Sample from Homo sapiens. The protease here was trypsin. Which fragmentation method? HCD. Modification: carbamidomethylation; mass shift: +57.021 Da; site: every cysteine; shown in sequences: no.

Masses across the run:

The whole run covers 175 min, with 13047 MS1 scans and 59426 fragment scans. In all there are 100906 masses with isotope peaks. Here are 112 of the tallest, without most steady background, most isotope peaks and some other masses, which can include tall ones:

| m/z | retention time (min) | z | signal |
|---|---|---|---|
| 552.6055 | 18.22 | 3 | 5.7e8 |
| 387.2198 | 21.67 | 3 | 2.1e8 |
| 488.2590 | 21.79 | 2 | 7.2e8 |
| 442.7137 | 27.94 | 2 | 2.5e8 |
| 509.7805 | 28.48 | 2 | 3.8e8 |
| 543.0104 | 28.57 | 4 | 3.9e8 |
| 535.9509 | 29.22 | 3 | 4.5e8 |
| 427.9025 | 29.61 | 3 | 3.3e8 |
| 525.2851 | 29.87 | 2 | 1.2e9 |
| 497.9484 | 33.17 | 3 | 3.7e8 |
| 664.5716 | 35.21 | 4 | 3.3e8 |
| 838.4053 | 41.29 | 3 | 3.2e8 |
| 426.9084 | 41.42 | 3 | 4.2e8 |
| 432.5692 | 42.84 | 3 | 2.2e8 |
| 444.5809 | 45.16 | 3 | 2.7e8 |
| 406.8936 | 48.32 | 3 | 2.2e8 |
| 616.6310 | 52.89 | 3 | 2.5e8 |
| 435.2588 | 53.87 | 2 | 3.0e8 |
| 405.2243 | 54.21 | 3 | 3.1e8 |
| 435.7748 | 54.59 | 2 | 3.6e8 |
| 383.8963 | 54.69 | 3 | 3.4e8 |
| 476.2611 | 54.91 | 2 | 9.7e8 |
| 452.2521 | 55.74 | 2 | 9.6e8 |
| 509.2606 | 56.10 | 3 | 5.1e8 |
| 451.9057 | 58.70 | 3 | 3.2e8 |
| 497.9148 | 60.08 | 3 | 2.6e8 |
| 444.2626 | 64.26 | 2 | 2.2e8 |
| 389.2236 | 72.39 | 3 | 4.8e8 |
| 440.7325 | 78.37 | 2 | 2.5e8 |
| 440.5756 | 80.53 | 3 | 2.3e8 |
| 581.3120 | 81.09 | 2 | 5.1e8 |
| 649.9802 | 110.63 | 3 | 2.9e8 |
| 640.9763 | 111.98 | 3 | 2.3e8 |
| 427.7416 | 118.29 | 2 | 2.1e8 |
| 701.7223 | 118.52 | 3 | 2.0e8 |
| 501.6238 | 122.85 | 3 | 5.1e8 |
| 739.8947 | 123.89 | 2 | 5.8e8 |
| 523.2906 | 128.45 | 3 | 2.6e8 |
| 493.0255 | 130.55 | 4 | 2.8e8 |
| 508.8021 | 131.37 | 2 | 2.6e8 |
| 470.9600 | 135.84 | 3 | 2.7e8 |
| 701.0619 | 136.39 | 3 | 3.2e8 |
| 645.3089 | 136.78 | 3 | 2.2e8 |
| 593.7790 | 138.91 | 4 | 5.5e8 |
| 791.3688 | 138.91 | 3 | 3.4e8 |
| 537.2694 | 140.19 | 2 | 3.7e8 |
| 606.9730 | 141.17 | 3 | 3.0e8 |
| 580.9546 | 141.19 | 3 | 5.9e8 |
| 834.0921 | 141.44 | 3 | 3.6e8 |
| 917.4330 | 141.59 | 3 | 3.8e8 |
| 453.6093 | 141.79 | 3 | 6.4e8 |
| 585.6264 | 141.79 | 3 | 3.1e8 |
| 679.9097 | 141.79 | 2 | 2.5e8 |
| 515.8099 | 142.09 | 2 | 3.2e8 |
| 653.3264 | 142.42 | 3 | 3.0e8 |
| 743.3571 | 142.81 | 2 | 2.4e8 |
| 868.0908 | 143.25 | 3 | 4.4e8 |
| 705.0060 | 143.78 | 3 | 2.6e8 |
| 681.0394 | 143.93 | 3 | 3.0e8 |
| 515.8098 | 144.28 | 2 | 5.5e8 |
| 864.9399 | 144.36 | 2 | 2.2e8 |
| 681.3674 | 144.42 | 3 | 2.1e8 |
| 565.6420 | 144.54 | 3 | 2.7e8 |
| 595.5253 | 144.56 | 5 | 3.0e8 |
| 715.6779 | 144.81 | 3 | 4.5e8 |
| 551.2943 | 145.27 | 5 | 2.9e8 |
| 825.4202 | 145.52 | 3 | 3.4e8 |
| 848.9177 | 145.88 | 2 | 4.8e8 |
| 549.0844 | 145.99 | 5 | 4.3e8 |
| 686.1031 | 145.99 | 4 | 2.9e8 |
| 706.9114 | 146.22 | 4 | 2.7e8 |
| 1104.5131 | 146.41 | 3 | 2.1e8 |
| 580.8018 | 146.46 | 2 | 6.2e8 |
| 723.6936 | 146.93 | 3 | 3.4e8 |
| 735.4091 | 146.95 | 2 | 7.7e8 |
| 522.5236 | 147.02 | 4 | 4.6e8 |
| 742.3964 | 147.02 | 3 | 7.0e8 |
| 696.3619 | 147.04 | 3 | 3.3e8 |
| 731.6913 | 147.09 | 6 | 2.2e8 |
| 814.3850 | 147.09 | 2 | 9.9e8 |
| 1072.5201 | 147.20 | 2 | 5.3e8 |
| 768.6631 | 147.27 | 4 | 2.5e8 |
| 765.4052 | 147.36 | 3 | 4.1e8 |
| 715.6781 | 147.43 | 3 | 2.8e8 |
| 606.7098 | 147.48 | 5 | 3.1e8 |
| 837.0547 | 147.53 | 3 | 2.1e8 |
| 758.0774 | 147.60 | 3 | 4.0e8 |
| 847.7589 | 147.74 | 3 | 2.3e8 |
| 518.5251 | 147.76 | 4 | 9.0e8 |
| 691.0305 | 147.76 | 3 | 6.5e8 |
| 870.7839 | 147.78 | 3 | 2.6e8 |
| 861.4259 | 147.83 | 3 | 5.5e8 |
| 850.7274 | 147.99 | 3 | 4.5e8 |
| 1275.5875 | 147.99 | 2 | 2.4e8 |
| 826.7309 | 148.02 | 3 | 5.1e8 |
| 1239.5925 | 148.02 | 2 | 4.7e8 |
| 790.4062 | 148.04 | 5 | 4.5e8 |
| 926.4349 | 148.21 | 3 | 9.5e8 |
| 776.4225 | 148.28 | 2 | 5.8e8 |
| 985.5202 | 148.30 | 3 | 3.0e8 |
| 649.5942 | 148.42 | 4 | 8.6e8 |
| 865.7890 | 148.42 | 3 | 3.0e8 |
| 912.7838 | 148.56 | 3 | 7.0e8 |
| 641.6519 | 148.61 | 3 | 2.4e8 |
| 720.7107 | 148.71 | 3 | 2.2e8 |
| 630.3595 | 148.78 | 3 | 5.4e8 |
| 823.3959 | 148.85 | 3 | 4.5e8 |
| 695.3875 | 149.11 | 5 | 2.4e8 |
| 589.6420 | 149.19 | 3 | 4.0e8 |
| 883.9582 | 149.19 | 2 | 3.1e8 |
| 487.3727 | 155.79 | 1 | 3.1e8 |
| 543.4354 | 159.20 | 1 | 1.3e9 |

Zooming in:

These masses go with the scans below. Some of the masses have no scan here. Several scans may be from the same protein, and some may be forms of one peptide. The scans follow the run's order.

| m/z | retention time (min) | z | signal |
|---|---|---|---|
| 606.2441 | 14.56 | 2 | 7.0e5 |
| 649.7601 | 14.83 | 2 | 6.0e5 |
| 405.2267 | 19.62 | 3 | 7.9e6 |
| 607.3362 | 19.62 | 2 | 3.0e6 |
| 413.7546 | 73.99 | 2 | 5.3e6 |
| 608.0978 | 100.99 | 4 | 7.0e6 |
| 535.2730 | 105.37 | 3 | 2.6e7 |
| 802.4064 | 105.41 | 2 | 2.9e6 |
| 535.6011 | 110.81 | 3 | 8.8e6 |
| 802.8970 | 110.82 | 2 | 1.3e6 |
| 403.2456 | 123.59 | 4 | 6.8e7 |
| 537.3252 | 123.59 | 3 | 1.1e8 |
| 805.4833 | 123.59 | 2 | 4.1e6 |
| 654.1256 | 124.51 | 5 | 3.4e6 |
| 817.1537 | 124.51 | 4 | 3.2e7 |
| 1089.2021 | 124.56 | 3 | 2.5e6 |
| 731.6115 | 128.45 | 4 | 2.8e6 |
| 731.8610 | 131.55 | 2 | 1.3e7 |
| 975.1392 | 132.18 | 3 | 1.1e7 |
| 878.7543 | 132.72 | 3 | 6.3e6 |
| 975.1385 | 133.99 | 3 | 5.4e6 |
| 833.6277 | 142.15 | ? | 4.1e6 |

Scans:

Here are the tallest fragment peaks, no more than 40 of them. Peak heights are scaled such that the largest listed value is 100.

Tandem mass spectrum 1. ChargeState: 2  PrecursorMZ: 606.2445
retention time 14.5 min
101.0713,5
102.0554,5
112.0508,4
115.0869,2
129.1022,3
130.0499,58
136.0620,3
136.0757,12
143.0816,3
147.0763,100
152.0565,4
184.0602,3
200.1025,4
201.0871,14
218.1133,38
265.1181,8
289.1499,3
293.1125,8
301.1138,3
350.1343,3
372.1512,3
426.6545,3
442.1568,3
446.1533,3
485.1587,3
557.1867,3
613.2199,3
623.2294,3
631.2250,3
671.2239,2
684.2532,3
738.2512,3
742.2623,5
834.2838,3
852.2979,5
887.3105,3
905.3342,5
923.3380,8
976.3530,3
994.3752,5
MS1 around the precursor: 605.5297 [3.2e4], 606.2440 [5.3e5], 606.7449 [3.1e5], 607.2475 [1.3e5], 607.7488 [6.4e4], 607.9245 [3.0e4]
Ion assignments: 147.0763 (y(1)) | 218.1133 (y(2)) | 289.1499 (y(3)) | 293.1125 (b(2)) | 350.1343 (b(3)) | 623.2294 (b(6)) | 738.2512 (b(7)) | 852.2979 (b(9)) | 923.3380 (b(10)) | 994.3752 (b(11)) | 130.0499 (y(1)-NH3) | 200.1025 (y(2)-H2O) | 201.0871 (y(2)-NH3) | 834.2838 (b(9)-H2O) | 905.3342 (b(10)-H2O) | 265.1181 (a(2)) | 115.0869 (internal AA-CO) | 143.0816 (internal AA) | 301.1138 (internal DGGA) | 101.0713 (immonium Q) | 102.0554 (immonium E) | 136.0757 (immonium Y)
Top hit: YEGSGEDGGAAAQ 0.99

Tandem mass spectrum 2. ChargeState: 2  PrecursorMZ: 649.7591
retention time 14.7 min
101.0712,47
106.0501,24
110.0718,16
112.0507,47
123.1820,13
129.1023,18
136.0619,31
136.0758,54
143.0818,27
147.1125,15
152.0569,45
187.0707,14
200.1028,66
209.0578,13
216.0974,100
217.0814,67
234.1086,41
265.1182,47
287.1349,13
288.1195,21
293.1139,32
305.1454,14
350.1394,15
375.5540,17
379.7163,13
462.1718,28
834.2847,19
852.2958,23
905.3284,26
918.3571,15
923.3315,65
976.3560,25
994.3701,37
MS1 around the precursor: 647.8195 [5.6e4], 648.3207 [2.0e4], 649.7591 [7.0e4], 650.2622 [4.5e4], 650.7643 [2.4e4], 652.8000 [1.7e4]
Compared with scan 1, this peptide measures about 87.03 Da heavier. Shared peaks include that scan's b(2), b(3), b(9), b(10) and b(11). Shifted by that mass: that scan's y(1) to 234.1086 (y(2) here), y(2) to 305.1454 (y(3) here).
Ion assignments: 106.0501 (y(1)) | 234.1086 (y(2)) | 305.1454 (y(3)) | 293.1139 (b(2)) | 350.1394 (b(3)) | 852.2958 (b(9)) | 923.3315 (b(10)) | 994.3701 (b(11)) | 216.0974 (y(2)-H2O) | 217.0814 (y(2)-NH3) | 287.1349 (y(3)-H2O) | 288.1195 (y(3)-NH3) | 834.2847 (b(9)-H2O) | 905.3284 (b(10)-H2O) | 976.3560 (b(11)-H2O) | 265.1182 (a(2)) | 143.0818 (internal AA) | 187.0707 (internal EG) | 200.1028 (internal AQ) | 101.0712 (immonium Q) | 136.0758 (immonium Y)
Top hit: YEGSGEDGGAAAQS 0.99

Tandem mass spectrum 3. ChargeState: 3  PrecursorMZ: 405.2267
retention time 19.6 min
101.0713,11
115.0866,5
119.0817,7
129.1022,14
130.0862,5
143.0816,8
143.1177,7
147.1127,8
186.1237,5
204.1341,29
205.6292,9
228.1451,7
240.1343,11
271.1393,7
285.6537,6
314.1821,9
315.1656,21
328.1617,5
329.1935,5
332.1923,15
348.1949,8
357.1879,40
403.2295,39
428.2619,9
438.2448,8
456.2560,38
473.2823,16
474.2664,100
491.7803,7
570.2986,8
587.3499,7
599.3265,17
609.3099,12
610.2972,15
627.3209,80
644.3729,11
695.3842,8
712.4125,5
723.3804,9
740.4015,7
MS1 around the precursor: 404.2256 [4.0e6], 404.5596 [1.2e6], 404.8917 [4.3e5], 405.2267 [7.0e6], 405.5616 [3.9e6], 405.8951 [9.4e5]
Ion assignments: 147.1127 (y(1)) | 204.1341 (y(2)) | 332.1923 (y(3)) | 403.2295 (y(4)) | 474.2664 (y(5)) | 587.3499 (y(6)) | 644.3729 (y(7)) | 228.1451 (b(2)) | 357.1879 (b(3)) | 456.2560 (b(4)) | 570.2986 (b(5)) | 285.6537 (b(5)(2+)) | 627.3209 (b(6)) | 740.4015 (b(7)) | 129.1022 (y(1)-H2O) | 130.0862 (y(1)-NH3) | 186.1237 (y(2)-H2O) | 314.1821 (y(3)-H2O) | 315.1656 (y(3)-NH3) | 438.2448 (b(4)-H2O) | 609.3099 (b(6)-H2O) | 610.2972 (b(6)-NH3) | 723.3804 (b(7)-NH3) | 329.1935 (a(3)) | 428.2619 (a(4)) | 599.3265 (a(6)) | 712.4125 (a(7)) | 115.0866 (internal AA-CO) | 143.0816 (internal AA) | 271.1393 (internal VNG) | 328.1617 (internal AAQG) | 101.0713 (immonium Q)
Top hit: RAEVNGLAAQGK 0.99

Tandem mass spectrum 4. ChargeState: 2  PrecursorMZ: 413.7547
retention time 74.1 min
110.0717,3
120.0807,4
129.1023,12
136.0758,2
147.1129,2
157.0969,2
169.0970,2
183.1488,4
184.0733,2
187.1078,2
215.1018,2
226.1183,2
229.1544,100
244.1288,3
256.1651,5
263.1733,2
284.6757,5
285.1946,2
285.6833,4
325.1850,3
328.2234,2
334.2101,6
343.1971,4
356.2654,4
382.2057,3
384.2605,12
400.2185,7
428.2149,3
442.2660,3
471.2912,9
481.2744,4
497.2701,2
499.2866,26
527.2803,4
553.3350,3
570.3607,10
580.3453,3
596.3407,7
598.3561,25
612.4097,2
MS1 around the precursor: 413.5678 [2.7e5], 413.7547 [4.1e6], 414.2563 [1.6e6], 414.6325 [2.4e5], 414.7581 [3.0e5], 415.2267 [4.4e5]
Ion assignments: 229.1544 (y(2)) | 328.2234 (y(3)) | 612.4097 (y(6)) | 215.1018 (b(2)) | 343.1971 (b(3)) | 400.2185 (b(4)) | 499.2866 (b(5)) | 598.3561 (b(6)) | 325.1850 (b(3)-H2O) | 382.2057 (b(4)-H2O) | 481.2744 (b(5)-H2O) | 580.3453 (b(6)-H2O) | 187.1078 (a(2)) | 471.2912 (a(5)) | 570.3607 (a(6)) | 129.1023 (internal GV-CO) | 157.0969 (internal GV) | 244.1288 (internal DK) | 256.1651 (internal GVV) | 384.2605 (internal KGVV)
Top hit: VDKGVVPL 0.95

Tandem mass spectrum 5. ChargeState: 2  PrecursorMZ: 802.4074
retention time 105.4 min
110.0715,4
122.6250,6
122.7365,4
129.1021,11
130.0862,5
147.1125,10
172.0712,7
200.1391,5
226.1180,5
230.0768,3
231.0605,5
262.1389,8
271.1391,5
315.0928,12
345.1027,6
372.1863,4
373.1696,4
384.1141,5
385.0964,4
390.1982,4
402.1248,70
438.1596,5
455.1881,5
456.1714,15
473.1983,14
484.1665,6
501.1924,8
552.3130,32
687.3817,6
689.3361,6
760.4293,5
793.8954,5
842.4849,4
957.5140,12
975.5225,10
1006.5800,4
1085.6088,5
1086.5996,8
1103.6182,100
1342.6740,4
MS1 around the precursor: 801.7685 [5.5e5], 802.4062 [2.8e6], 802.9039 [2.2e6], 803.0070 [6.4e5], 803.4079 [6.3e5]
Ion assignments: 147.1125 (y(1)) | 262.1389 (y(2)) | 390.1982 (y(3)) | 760.4293 (y(6)) | 1103.6182 (y(9)) | 552.3130 (y(9)(2+)) | 687.3817 (y(12)(2+)) | 231.0605 (b(2)) | 345.1027 (b(3)) | 402.1248 (b(4)) | 501.1924 (b(5)) | 1342.6740 (b(12)) | 129.1021 (y(1)-H2O) | 130.0862 (y(1)-NH3) | 372.1863 (y(3)-H2O) | 373.1696 (y(3)-NH3) | 1085.6088 (y(9)-H2O) | 1086.5996 (y(9)-NH3) | 384.1141 (b(4)-H2O) | 385.0964 (b(4)-NH3) | 484.1665 (b(5)-NH3) | 473.1983 (a(5)) | 793.8954 (prec-NH3(2+)) | 172.0712 (internal NG) | 230.0768 (internal DN) | 271.1391 (internal NGV)
Top hit: DDNGVPFVRTIQDK 0.99

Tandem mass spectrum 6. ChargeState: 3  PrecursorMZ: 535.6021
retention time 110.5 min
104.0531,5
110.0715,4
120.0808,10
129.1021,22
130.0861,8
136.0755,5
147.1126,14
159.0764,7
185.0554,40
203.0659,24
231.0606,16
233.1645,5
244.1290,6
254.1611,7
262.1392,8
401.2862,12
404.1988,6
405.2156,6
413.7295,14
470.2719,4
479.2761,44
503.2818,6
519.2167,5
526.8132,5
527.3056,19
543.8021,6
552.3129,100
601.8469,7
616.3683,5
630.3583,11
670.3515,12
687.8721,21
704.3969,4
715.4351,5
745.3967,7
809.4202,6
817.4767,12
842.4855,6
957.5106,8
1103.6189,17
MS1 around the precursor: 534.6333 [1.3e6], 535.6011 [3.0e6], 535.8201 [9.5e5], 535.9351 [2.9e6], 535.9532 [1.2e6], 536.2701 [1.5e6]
Relative to scan 5, the neutral mass is about 0.98 Da heavier. The peaks in common include scan 5's b(2), y(1), y(2), y(9) and y(9)(2+). Shifted by that mass, divided by the ion's charge: scan 5's y(12)(2+) to 687.8721.
Ion assignments: 147.1126 (y(1)) | 262.1392 (y(2)) | 503.2818 (y(4)) | 1103.6189 (y(9)) | 552.3129 (y(9)(2+)) | 601.8469 (y(10)(2+)) | 630.3583 (y(11)(2+)) | 687.8721 (y(12)(2+)) | 231.0606 (b(2)) | 129.1021 (y(1)-H2O) | 130.0861 (y(1)-NH3) | 244.1290 (y(2)-H2O) | 543.8021 (y(9)-NH3(2+)) | 203.0659 (a(2)) | 120.0808 (immonium F)
Top hit: DDN[+0.9840]GVPFVRTIQDK 0.99

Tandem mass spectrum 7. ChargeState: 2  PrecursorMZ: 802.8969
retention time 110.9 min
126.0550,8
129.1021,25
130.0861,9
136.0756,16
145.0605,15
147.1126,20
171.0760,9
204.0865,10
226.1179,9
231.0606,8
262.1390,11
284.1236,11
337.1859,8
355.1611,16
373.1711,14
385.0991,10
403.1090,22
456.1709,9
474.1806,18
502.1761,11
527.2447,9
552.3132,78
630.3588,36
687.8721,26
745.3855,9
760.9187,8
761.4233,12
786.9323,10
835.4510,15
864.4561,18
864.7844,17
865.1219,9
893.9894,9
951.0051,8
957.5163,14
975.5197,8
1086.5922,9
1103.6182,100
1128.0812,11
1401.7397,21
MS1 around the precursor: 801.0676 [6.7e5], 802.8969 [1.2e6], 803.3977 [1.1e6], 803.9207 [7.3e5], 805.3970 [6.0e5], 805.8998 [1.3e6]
The same neutral mass as scan 6, in a different charge state and at about the same time. Recurring here: that scan's b(2), y(1), y(2), y(9), y(9)(2+), y(11)(2+) and y(12)(2+).
Ion assignments: 147.1126 (y(1)) | 262.1390 (y(2)) | 1103.6182 (y(9)) | 552.3132 (y(9)(2+)) | 630.3588 (y(11)(2+)) | 687.8721 (y(12)(2+)) | 745.3855 (y(13)(2+)) | 231.0606 (b(2)) | 403.1090 (b(4)) | 502.1761 (b(5)) | 129.1021 (y(1)-H2O) | 130.0861 (y(1)-NH3) | 373.1711 (y(3)-NH3) | 1086.5922 (y(9)-NH3) | 385.0991 (b(4)-H2O) | 474.1806 (a(5))
Top hit: DDN[+0.9840]GVPFVRTIQDK 0.99

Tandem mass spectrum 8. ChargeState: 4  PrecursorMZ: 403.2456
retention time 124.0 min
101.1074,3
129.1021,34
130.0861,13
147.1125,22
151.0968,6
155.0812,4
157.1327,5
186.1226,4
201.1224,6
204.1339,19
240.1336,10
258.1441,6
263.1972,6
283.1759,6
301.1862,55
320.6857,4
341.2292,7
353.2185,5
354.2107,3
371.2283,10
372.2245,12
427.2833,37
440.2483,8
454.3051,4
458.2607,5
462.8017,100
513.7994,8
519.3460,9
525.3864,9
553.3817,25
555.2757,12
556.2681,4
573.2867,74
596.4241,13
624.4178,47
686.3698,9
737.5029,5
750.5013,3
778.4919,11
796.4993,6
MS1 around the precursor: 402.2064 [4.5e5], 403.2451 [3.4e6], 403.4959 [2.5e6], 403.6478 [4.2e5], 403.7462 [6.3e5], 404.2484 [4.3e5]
Ion assignments: 147.1125 (y(1)) | 204.1339 (y(2)) | 301.1862 (y(3)) | 151.0968 (y(3)(2+)) | 372.2245 (y(4)) | 427.2833 (y(8)(2+)) | 462.8017 (y(9)(2+)) | 519.3460 (y(10)(2+)) | 258.1441 (b(2)) | 371.2283 (b(3)) | 458.2607 (b(4)) | 573.2867 (b(5)) | 686.3698 (b(6)) | 513.7994 (b(9)(2+)) | 129.1021 (y(1)-H2O) | 130.0861 (y(1)-NH3) | 186.1226 (y(2)-H2O) | 283.1759 (y(3)-H2O) | 354.2107 (y(4)-H2O) | 240.1336 (b(2)-H2O) | 353.2185 (b(3)-H2O) | 440.2483 (b(4)-H2O) | 555.2757 (b(5)-H2O) | 101.1074 (a(1)) | 155.0812 (internal PG) | 201.1224 (internal LS) | 341.2292 (internal ALR)
Top hit: KELSDIALRIVAPGK 0.99

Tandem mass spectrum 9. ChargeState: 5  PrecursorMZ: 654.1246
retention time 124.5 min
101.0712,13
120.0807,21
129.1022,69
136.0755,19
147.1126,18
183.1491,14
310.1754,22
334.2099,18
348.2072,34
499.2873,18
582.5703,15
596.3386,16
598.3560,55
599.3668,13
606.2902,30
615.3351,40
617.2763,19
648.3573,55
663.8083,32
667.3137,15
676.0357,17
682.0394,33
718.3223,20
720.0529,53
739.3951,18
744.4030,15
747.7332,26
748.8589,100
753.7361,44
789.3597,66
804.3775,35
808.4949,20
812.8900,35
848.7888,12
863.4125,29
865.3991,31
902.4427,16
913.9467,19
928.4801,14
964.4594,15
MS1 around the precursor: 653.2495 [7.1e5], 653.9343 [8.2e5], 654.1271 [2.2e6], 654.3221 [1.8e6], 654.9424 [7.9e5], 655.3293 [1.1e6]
Ion assignments: 147.1126 (y(1)) | 310.1754 (y(2)) | 606.2902 (y(10)(2+)) | 663.8083 (y(11)(2+)) | 748.8589 (y(13)(2+)) | 812.8900 (y(14)(2+)) | 863.4125 (y(15)(2+)) | 964.4594 (y(17)(2+)) | 499.2873 (b(5)) | 598.3560 (b(6)) | 348.2072 (b(7)(2+)) | 808.4949 (b(8)) | 129.1022 (y(1)-H2O) | 804.3775 (y(14)-NH3(2+)) | 101.0712 (immonium Q) | 136.0755 (immonium Y)
Top hit: VDKGVVPLAGTDGETTTQGLDGLSERCAQYK as its M+1 isotope 0.90

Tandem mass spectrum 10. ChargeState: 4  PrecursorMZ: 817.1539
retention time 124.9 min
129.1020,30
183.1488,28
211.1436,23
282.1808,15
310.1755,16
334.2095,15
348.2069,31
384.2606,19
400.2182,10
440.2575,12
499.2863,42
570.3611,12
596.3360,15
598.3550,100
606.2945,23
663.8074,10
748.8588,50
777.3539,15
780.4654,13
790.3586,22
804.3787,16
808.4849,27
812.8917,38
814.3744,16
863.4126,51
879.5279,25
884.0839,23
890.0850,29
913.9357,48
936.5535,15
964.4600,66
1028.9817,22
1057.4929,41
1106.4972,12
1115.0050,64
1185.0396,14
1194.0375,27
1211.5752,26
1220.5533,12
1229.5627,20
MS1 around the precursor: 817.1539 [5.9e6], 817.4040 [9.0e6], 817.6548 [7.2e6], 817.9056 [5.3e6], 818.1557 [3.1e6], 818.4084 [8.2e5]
Relative to scan 4, the neutral mass is about 2439.09 Da heavier. Recurring here: scan 4's b(4), b(5) and b(6).
Ion assignments: 310.1755 (y(2)) | 1211.5752 (y(10)) | 606.2945 (y(10)(2+)) | 663.8074 (y(11)(2+)) | 748.8588 (y(13)(2+)) | 812.8917 (y(14)(2+)) | 863.4126 (y(15)(2+)) | 913.9357 (y(16)(2+)) | 964.4600 (y(17)(2+)) | 1028.9817 (y(18)(2+)) | 1057.4929 (y(19)(2+)) | 1115.0050 (y(20)(2+)) | 777.3539 (y(21)(3+)) | 1194.0375 (y(22)(2+)) | 1229.5627 (y(23)(2+)) | 890.0850 (y(25)(3+)) | 400.2182 (b(4)) | 499.2863 (b(5)) | 598.3550 (b(6)) | 348.2069 (b(7)(2+)) | 808.4849 (b(8)) | 879.5279 (b(9)) | 936.5535 (b(10)) | 129.1020 (y(1)-H2O) | 804.3787 (y(14)-NH3(2+)) | 1106.4972 (y(20)-NH3(2+)) | 1185.0396 (y(22)-H2O(2+)) | 1220.5533 (y(23)-H2O(2+)) | 570.3611 (a(6)) | 183.1488 (internal PL-CO) | 211.1436 (internal PL) | 282.1808 (internal PLA) | 384.2606 (internal KGVV)
Top hit: VDKGVVPLAGTDGETTTQGLDGLSERCAQYK 0.99

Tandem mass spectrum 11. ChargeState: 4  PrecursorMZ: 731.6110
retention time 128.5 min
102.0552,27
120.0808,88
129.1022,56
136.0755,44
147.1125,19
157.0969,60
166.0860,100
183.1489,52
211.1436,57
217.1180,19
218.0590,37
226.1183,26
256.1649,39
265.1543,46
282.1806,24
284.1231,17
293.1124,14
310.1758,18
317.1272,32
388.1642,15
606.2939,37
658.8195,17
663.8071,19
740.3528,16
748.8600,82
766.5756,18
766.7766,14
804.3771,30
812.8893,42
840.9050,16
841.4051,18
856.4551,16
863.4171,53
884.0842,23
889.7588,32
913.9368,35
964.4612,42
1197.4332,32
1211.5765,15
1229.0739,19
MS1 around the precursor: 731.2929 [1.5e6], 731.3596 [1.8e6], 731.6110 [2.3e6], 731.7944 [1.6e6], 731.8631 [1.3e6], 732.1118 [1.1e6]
Relative to scan 10, this peptide measures about 342.17 Da lighter. Recurring here: that scan's y(10), y(10)(2+), y(11)(2+), y(13)(2+), y(14)(2+), y(15)(2+), y(16)(2+) and y(17)(2+).
Ion assignments: 147.1125 (y(1)) | 310.1758 (y(2)) | 1211.5765 (y(10)) | 606.2939 (y(10)(2+)) | 663.8071 (y(11)(2+)) | 748.8600 (y(13)(2+)) | 812.8893 (y(14)(2+)) | 863.4171 (y(15)(2+)) | 913.9368 (y(16)(2+)) | 964.4612 (y(17)(2+)) | 157.0969 (b(2)) | 256.1649 (b(3)) | 740.3528 (y(13)-NH3(2+)) | 804.3771 (y(14)-NH3(2+)) | 129.1022 (a(2)) | 183.1489 (internal PL-CO) | 211.1436 (internal PL) | 282.1806 (internal PLA) | 102.0552 (immonium E) | 136.0755 (immonium Y)
Top hit: GVVPLAGTDGETTTQGLDGLSERCAQYK 0.50; anything else 0.50

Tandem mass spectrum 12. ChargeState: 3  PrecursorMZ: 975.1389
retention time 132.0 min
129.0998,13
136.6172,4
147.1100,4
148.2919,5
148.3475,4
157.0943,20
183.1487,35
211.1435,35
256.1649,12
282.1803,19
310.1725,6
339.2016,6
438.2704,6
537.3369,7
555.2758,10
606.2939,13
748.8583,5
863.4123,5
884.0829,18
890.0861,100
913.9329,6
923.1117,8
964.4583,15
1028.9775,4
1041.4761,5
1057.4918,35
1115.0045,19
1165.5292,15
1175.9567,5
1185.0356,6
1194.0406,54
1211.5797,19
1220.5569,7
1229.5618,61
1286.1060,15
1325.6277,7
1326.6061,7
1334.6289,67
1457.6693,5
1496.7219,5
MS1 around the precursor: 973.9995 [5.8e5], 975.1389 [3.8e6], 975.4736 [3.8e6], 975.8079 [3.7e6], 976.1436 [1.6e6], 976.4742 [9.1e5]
Relative to scan 10, this peptide measures about 342.19 Da lighter. The peaks in common include scan 10's y(16)(2+), y(17)(2+), y(18)(2+), y(19)(2+), y(20)(2+), y(22)(2+), y(23)(2+) and y(25)(3+). Shifted by that mass: scan 10's b(5) to 157.0943 (b(2) here), b(6) to 256.1649 (b(3) here), b(9) to 537.3369 (b(6) here).
Ion assignments: 147.1100 (y(1)) | 310.1725 (y(2)) | 1041.4761 (y(8)) | 1211.5797 (y(10)) | 606.2939 (y(10)(2+)) | 1326.6061 (y(11)) | 1496.7219 (y(13)) | 748.8583 (y(13)(2+)) | 863.4123 (y(15)(2+)) | 913.9329 (y(16)(2+)) | 964.4583 (y(17)(2+)) | 1028.9775 (y(18)(2+)) | 1057.4918 (y(19)(2+)) | 1115.0045 (y(20)(2+)) | 1165.5292 (y(21)(2+)) | 1194.0406 (y(22)(2+)) | 1229.5618 (y(23)(2+)) | 1286.1060 (y(24)(2+)) | 1334.6289 (y(25)(2+)) | 890.0861 (y(25)(3+)) | 923.1117 (y(26)(3+)) | 157.0943 (b(2)) | 256.1649 (b(3)) | 537.3369 (b(6)) | 1185.0356 (y(22)-H2O(2+)) | 1220.5569 (y(23)-H2O(2+)) | 1325.6277 (y(25)-H2O(2+)) | 129.0998 (a(2)) | 183.1487 (internal PL-CO) | 211.1435 (internal PL) | 282.1803 (internal PLA) | 339.2016 (internal PLAG) | 555.2758 (internal PLAGTD)
Top hit: GVVPLAGTDGETTTQGLDGLSERCAQYK 0.99

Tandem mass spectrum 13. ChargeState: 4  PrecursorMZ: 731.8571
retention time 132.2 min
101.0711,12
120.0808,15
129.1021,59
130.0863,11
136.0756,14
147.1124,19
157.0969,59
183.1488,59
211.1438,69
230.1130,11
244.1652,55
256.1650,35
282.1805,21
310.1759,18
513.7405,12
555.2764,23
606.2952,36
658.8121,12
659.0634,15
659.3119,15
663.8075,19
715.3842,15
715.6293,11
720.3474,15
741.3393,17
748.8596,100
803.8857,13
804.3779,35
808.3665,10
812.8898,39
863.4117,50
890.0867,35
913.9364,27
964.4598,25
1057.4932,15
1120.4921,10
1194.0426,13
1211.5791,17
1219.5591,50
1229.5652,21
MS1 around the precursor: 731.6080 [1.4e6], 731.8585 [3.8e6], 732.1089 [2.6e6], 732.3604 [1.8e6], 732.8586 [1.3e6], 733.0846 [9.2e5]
Ion assignments: 147.1124 (y(1)) | 310.1759 (y(2)) | 1211.5791 (y(10)) | 606.2952 (y(10)(2+)) | 663.8075 (y(11)(2+)) | 720.3474 (y(12)(2+)) | 748.8596 (y(13)(2+)) | 812.8898 (y(14)(2+)) | 863.4117 (y(15)(2+)) | 913.9364 (y(16)(2+)) | 964.4598 (y(17)(2+)) | 1057.4932 (y(19)(2+)) | 1194.0426 (y(22)(2+)) | 1229.5652 (y(23)(2+)) | 890.0867 (y(25)(3+)) | 157.0969 (b(2)) | 256.1650 (b(3)) | 130.0863 (y(1)-NH3) | 803.8857 (y(14)-H2O(2+)) | 804.3779 (y(14)-NH3(2+)) | 129.1021 (a(2)) | 183.1488 (internal PL-CO) | 211.1438 (internal PL) | 230.1130 (internal TQ) | 282.1805 (internal PLA) | 555.2764 (internal PLAGTD) | 101.0711 (immonium Q) | 136.0756 (immonium Y)
Top hit: GVVPLAGTDGETTTQGLDGLSERCAQYK as its M+1 isotope 0.99

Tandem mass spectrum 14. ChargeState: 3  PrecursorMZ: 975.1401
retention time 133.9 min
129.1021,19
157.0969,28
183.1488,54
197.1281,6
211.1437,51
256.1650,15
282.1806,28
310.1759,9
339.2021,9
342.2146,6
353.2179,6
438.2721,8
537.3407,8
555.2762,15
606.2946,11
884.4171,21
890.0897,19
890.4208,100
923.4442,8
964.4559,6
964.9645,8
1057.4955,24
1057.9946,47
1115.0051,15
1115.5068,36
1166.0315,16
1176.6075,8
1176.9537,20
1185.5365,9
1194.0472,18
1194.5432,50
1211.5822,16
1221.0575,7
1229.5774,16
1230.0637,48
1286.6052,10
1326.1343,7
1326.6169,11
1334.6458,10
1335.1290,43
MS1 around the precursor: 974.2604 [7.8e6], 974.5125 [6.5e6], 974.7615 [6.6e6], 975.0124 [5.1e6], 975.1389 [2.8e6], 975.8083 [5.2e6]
Same precursor as scan 12, but 2 min later. Shared peaks include that scan's y(10), y(10)(2+), y(11), y(17)(2+), y(19)(2+), y(20)(2+), y(22)(2+) and y(25)(3+).
Ion assignments: 310.1759 (y(2)) | 1211.5822 (y(10)) | 606.2946 (y(10)(2+)) | 1326.6169 (y(11)) | 964.4559 (y(17)(2+)) | 1057.4955 (y(19)(2+)) | 1115.0051 (y(20)(2+)) | 1194.0472 (y(22)(2+)) | 890.0897 (y(25)(3+)) | 157.0969 (b(2)) | 256.1650 (b(3)) | 353.2179 (b(4)) | 537.3407 (b(6)) | 1194.5432 (y(10)-NH3) | 1185.5365 (y(22)-NH3(2+)) | 1221.0575 (y(23)-NH3(2+)) | 129.1021 (a(2)) | 282.1806 (internal PLA) | 339.2021 (internal PLAG) | 555.2762 (internal PLAGTD) | 964.9645 (y(17)(2+) M+1) | 1057.9946 (y(19)(2+) M+1) | 1115.5068 (y(20)(2+) M+1)
Top hit: GVVPLAGTDGETTTQGLDGLSERCAQYK 0.90

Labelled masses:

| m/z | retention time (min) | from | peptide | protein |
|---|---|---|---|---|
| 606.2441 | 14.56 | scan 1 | YEGSGEDGGAAAQ | ALDOC |
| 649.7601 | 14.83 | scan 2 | YEGSGEDGGAAAQS | ALDOC |
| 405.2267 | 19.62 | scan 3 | RAEVNGLAAQGK | ALDOC |
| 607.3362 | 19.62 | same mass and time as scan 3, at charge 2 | RAEVNGLAAQGK | ALDOC |
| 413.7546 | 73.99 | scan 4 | VDKGVVPL | ALDOC (or a close relative) |
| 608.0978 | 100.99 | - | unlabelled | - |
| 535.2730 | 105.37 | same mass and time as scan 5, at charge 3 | DDNGVPFVRTIQDK | ALDOC |
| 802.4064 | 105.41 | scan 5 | DDNGVPFVRTIQDK | ALDOC |
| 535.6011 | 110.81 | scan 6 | DDN[+0.9840]GVPFVRTIQDK | ALDOC |
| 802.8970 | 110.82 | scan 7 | DDN[+0.9840]GVPFVRTIQDK | ALDOC |
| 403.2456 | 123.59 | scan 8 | KELSDIALRIVAPGK | ALDOC |
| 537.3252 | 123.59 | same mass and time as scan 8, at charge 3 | KELSDIALRIVAPGK | ALDOC |
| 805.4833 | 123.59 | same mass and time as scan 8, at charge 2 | KELSDIALRIVAPGK | ALDOC |
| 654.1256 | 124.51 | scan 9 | VDKGVVPLAGTDGETTTQGLDGLSERCAQYK as its M+1 isotope | ALDOC |
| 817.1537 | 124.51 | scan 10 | VDKGVVPLAGTDGETTTQGLDGLSERCAQYK | ALDOC |
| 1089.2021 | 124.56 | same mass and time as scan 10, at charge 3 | VDKGVVPLAGTDGETTTQGLDGLSERCAQYK | ALDOC |
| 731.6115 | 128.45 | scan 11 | GVVPLAGTDGETTTQGLDGLSERCAQYK (uncertain) | ALDOC, if the peptide is right |
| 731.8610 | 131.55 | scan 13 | GVVPLAGTDGETTTQGLDGLSERCAQYK as its M+1 isotope | ALDOC |
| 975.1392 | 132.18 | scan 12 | GVVPLAGTDGETTTQGLDGLSERCAQYK | ALDOC |
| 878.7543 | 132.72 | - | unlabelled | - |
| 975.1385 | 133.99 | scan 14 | GVVPLAGTDGETTTQGLDGLSERCAQYK | ALDOC |
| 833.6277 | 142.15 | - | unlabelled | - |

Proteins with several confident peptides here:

- Scans 1, 2, 3, 4, 5, 6, 7, 8, 9, 10, 12, 13 and 14: 8 peptides of Fructose-bisphosphate aldolase C (ALDOC, P09972). These scans cover residues 14-28, 88-101, 109-139 and 331-356 of its 364 residues. 1 of the peptides could also come from a close relative. Scan 11 may belong here too.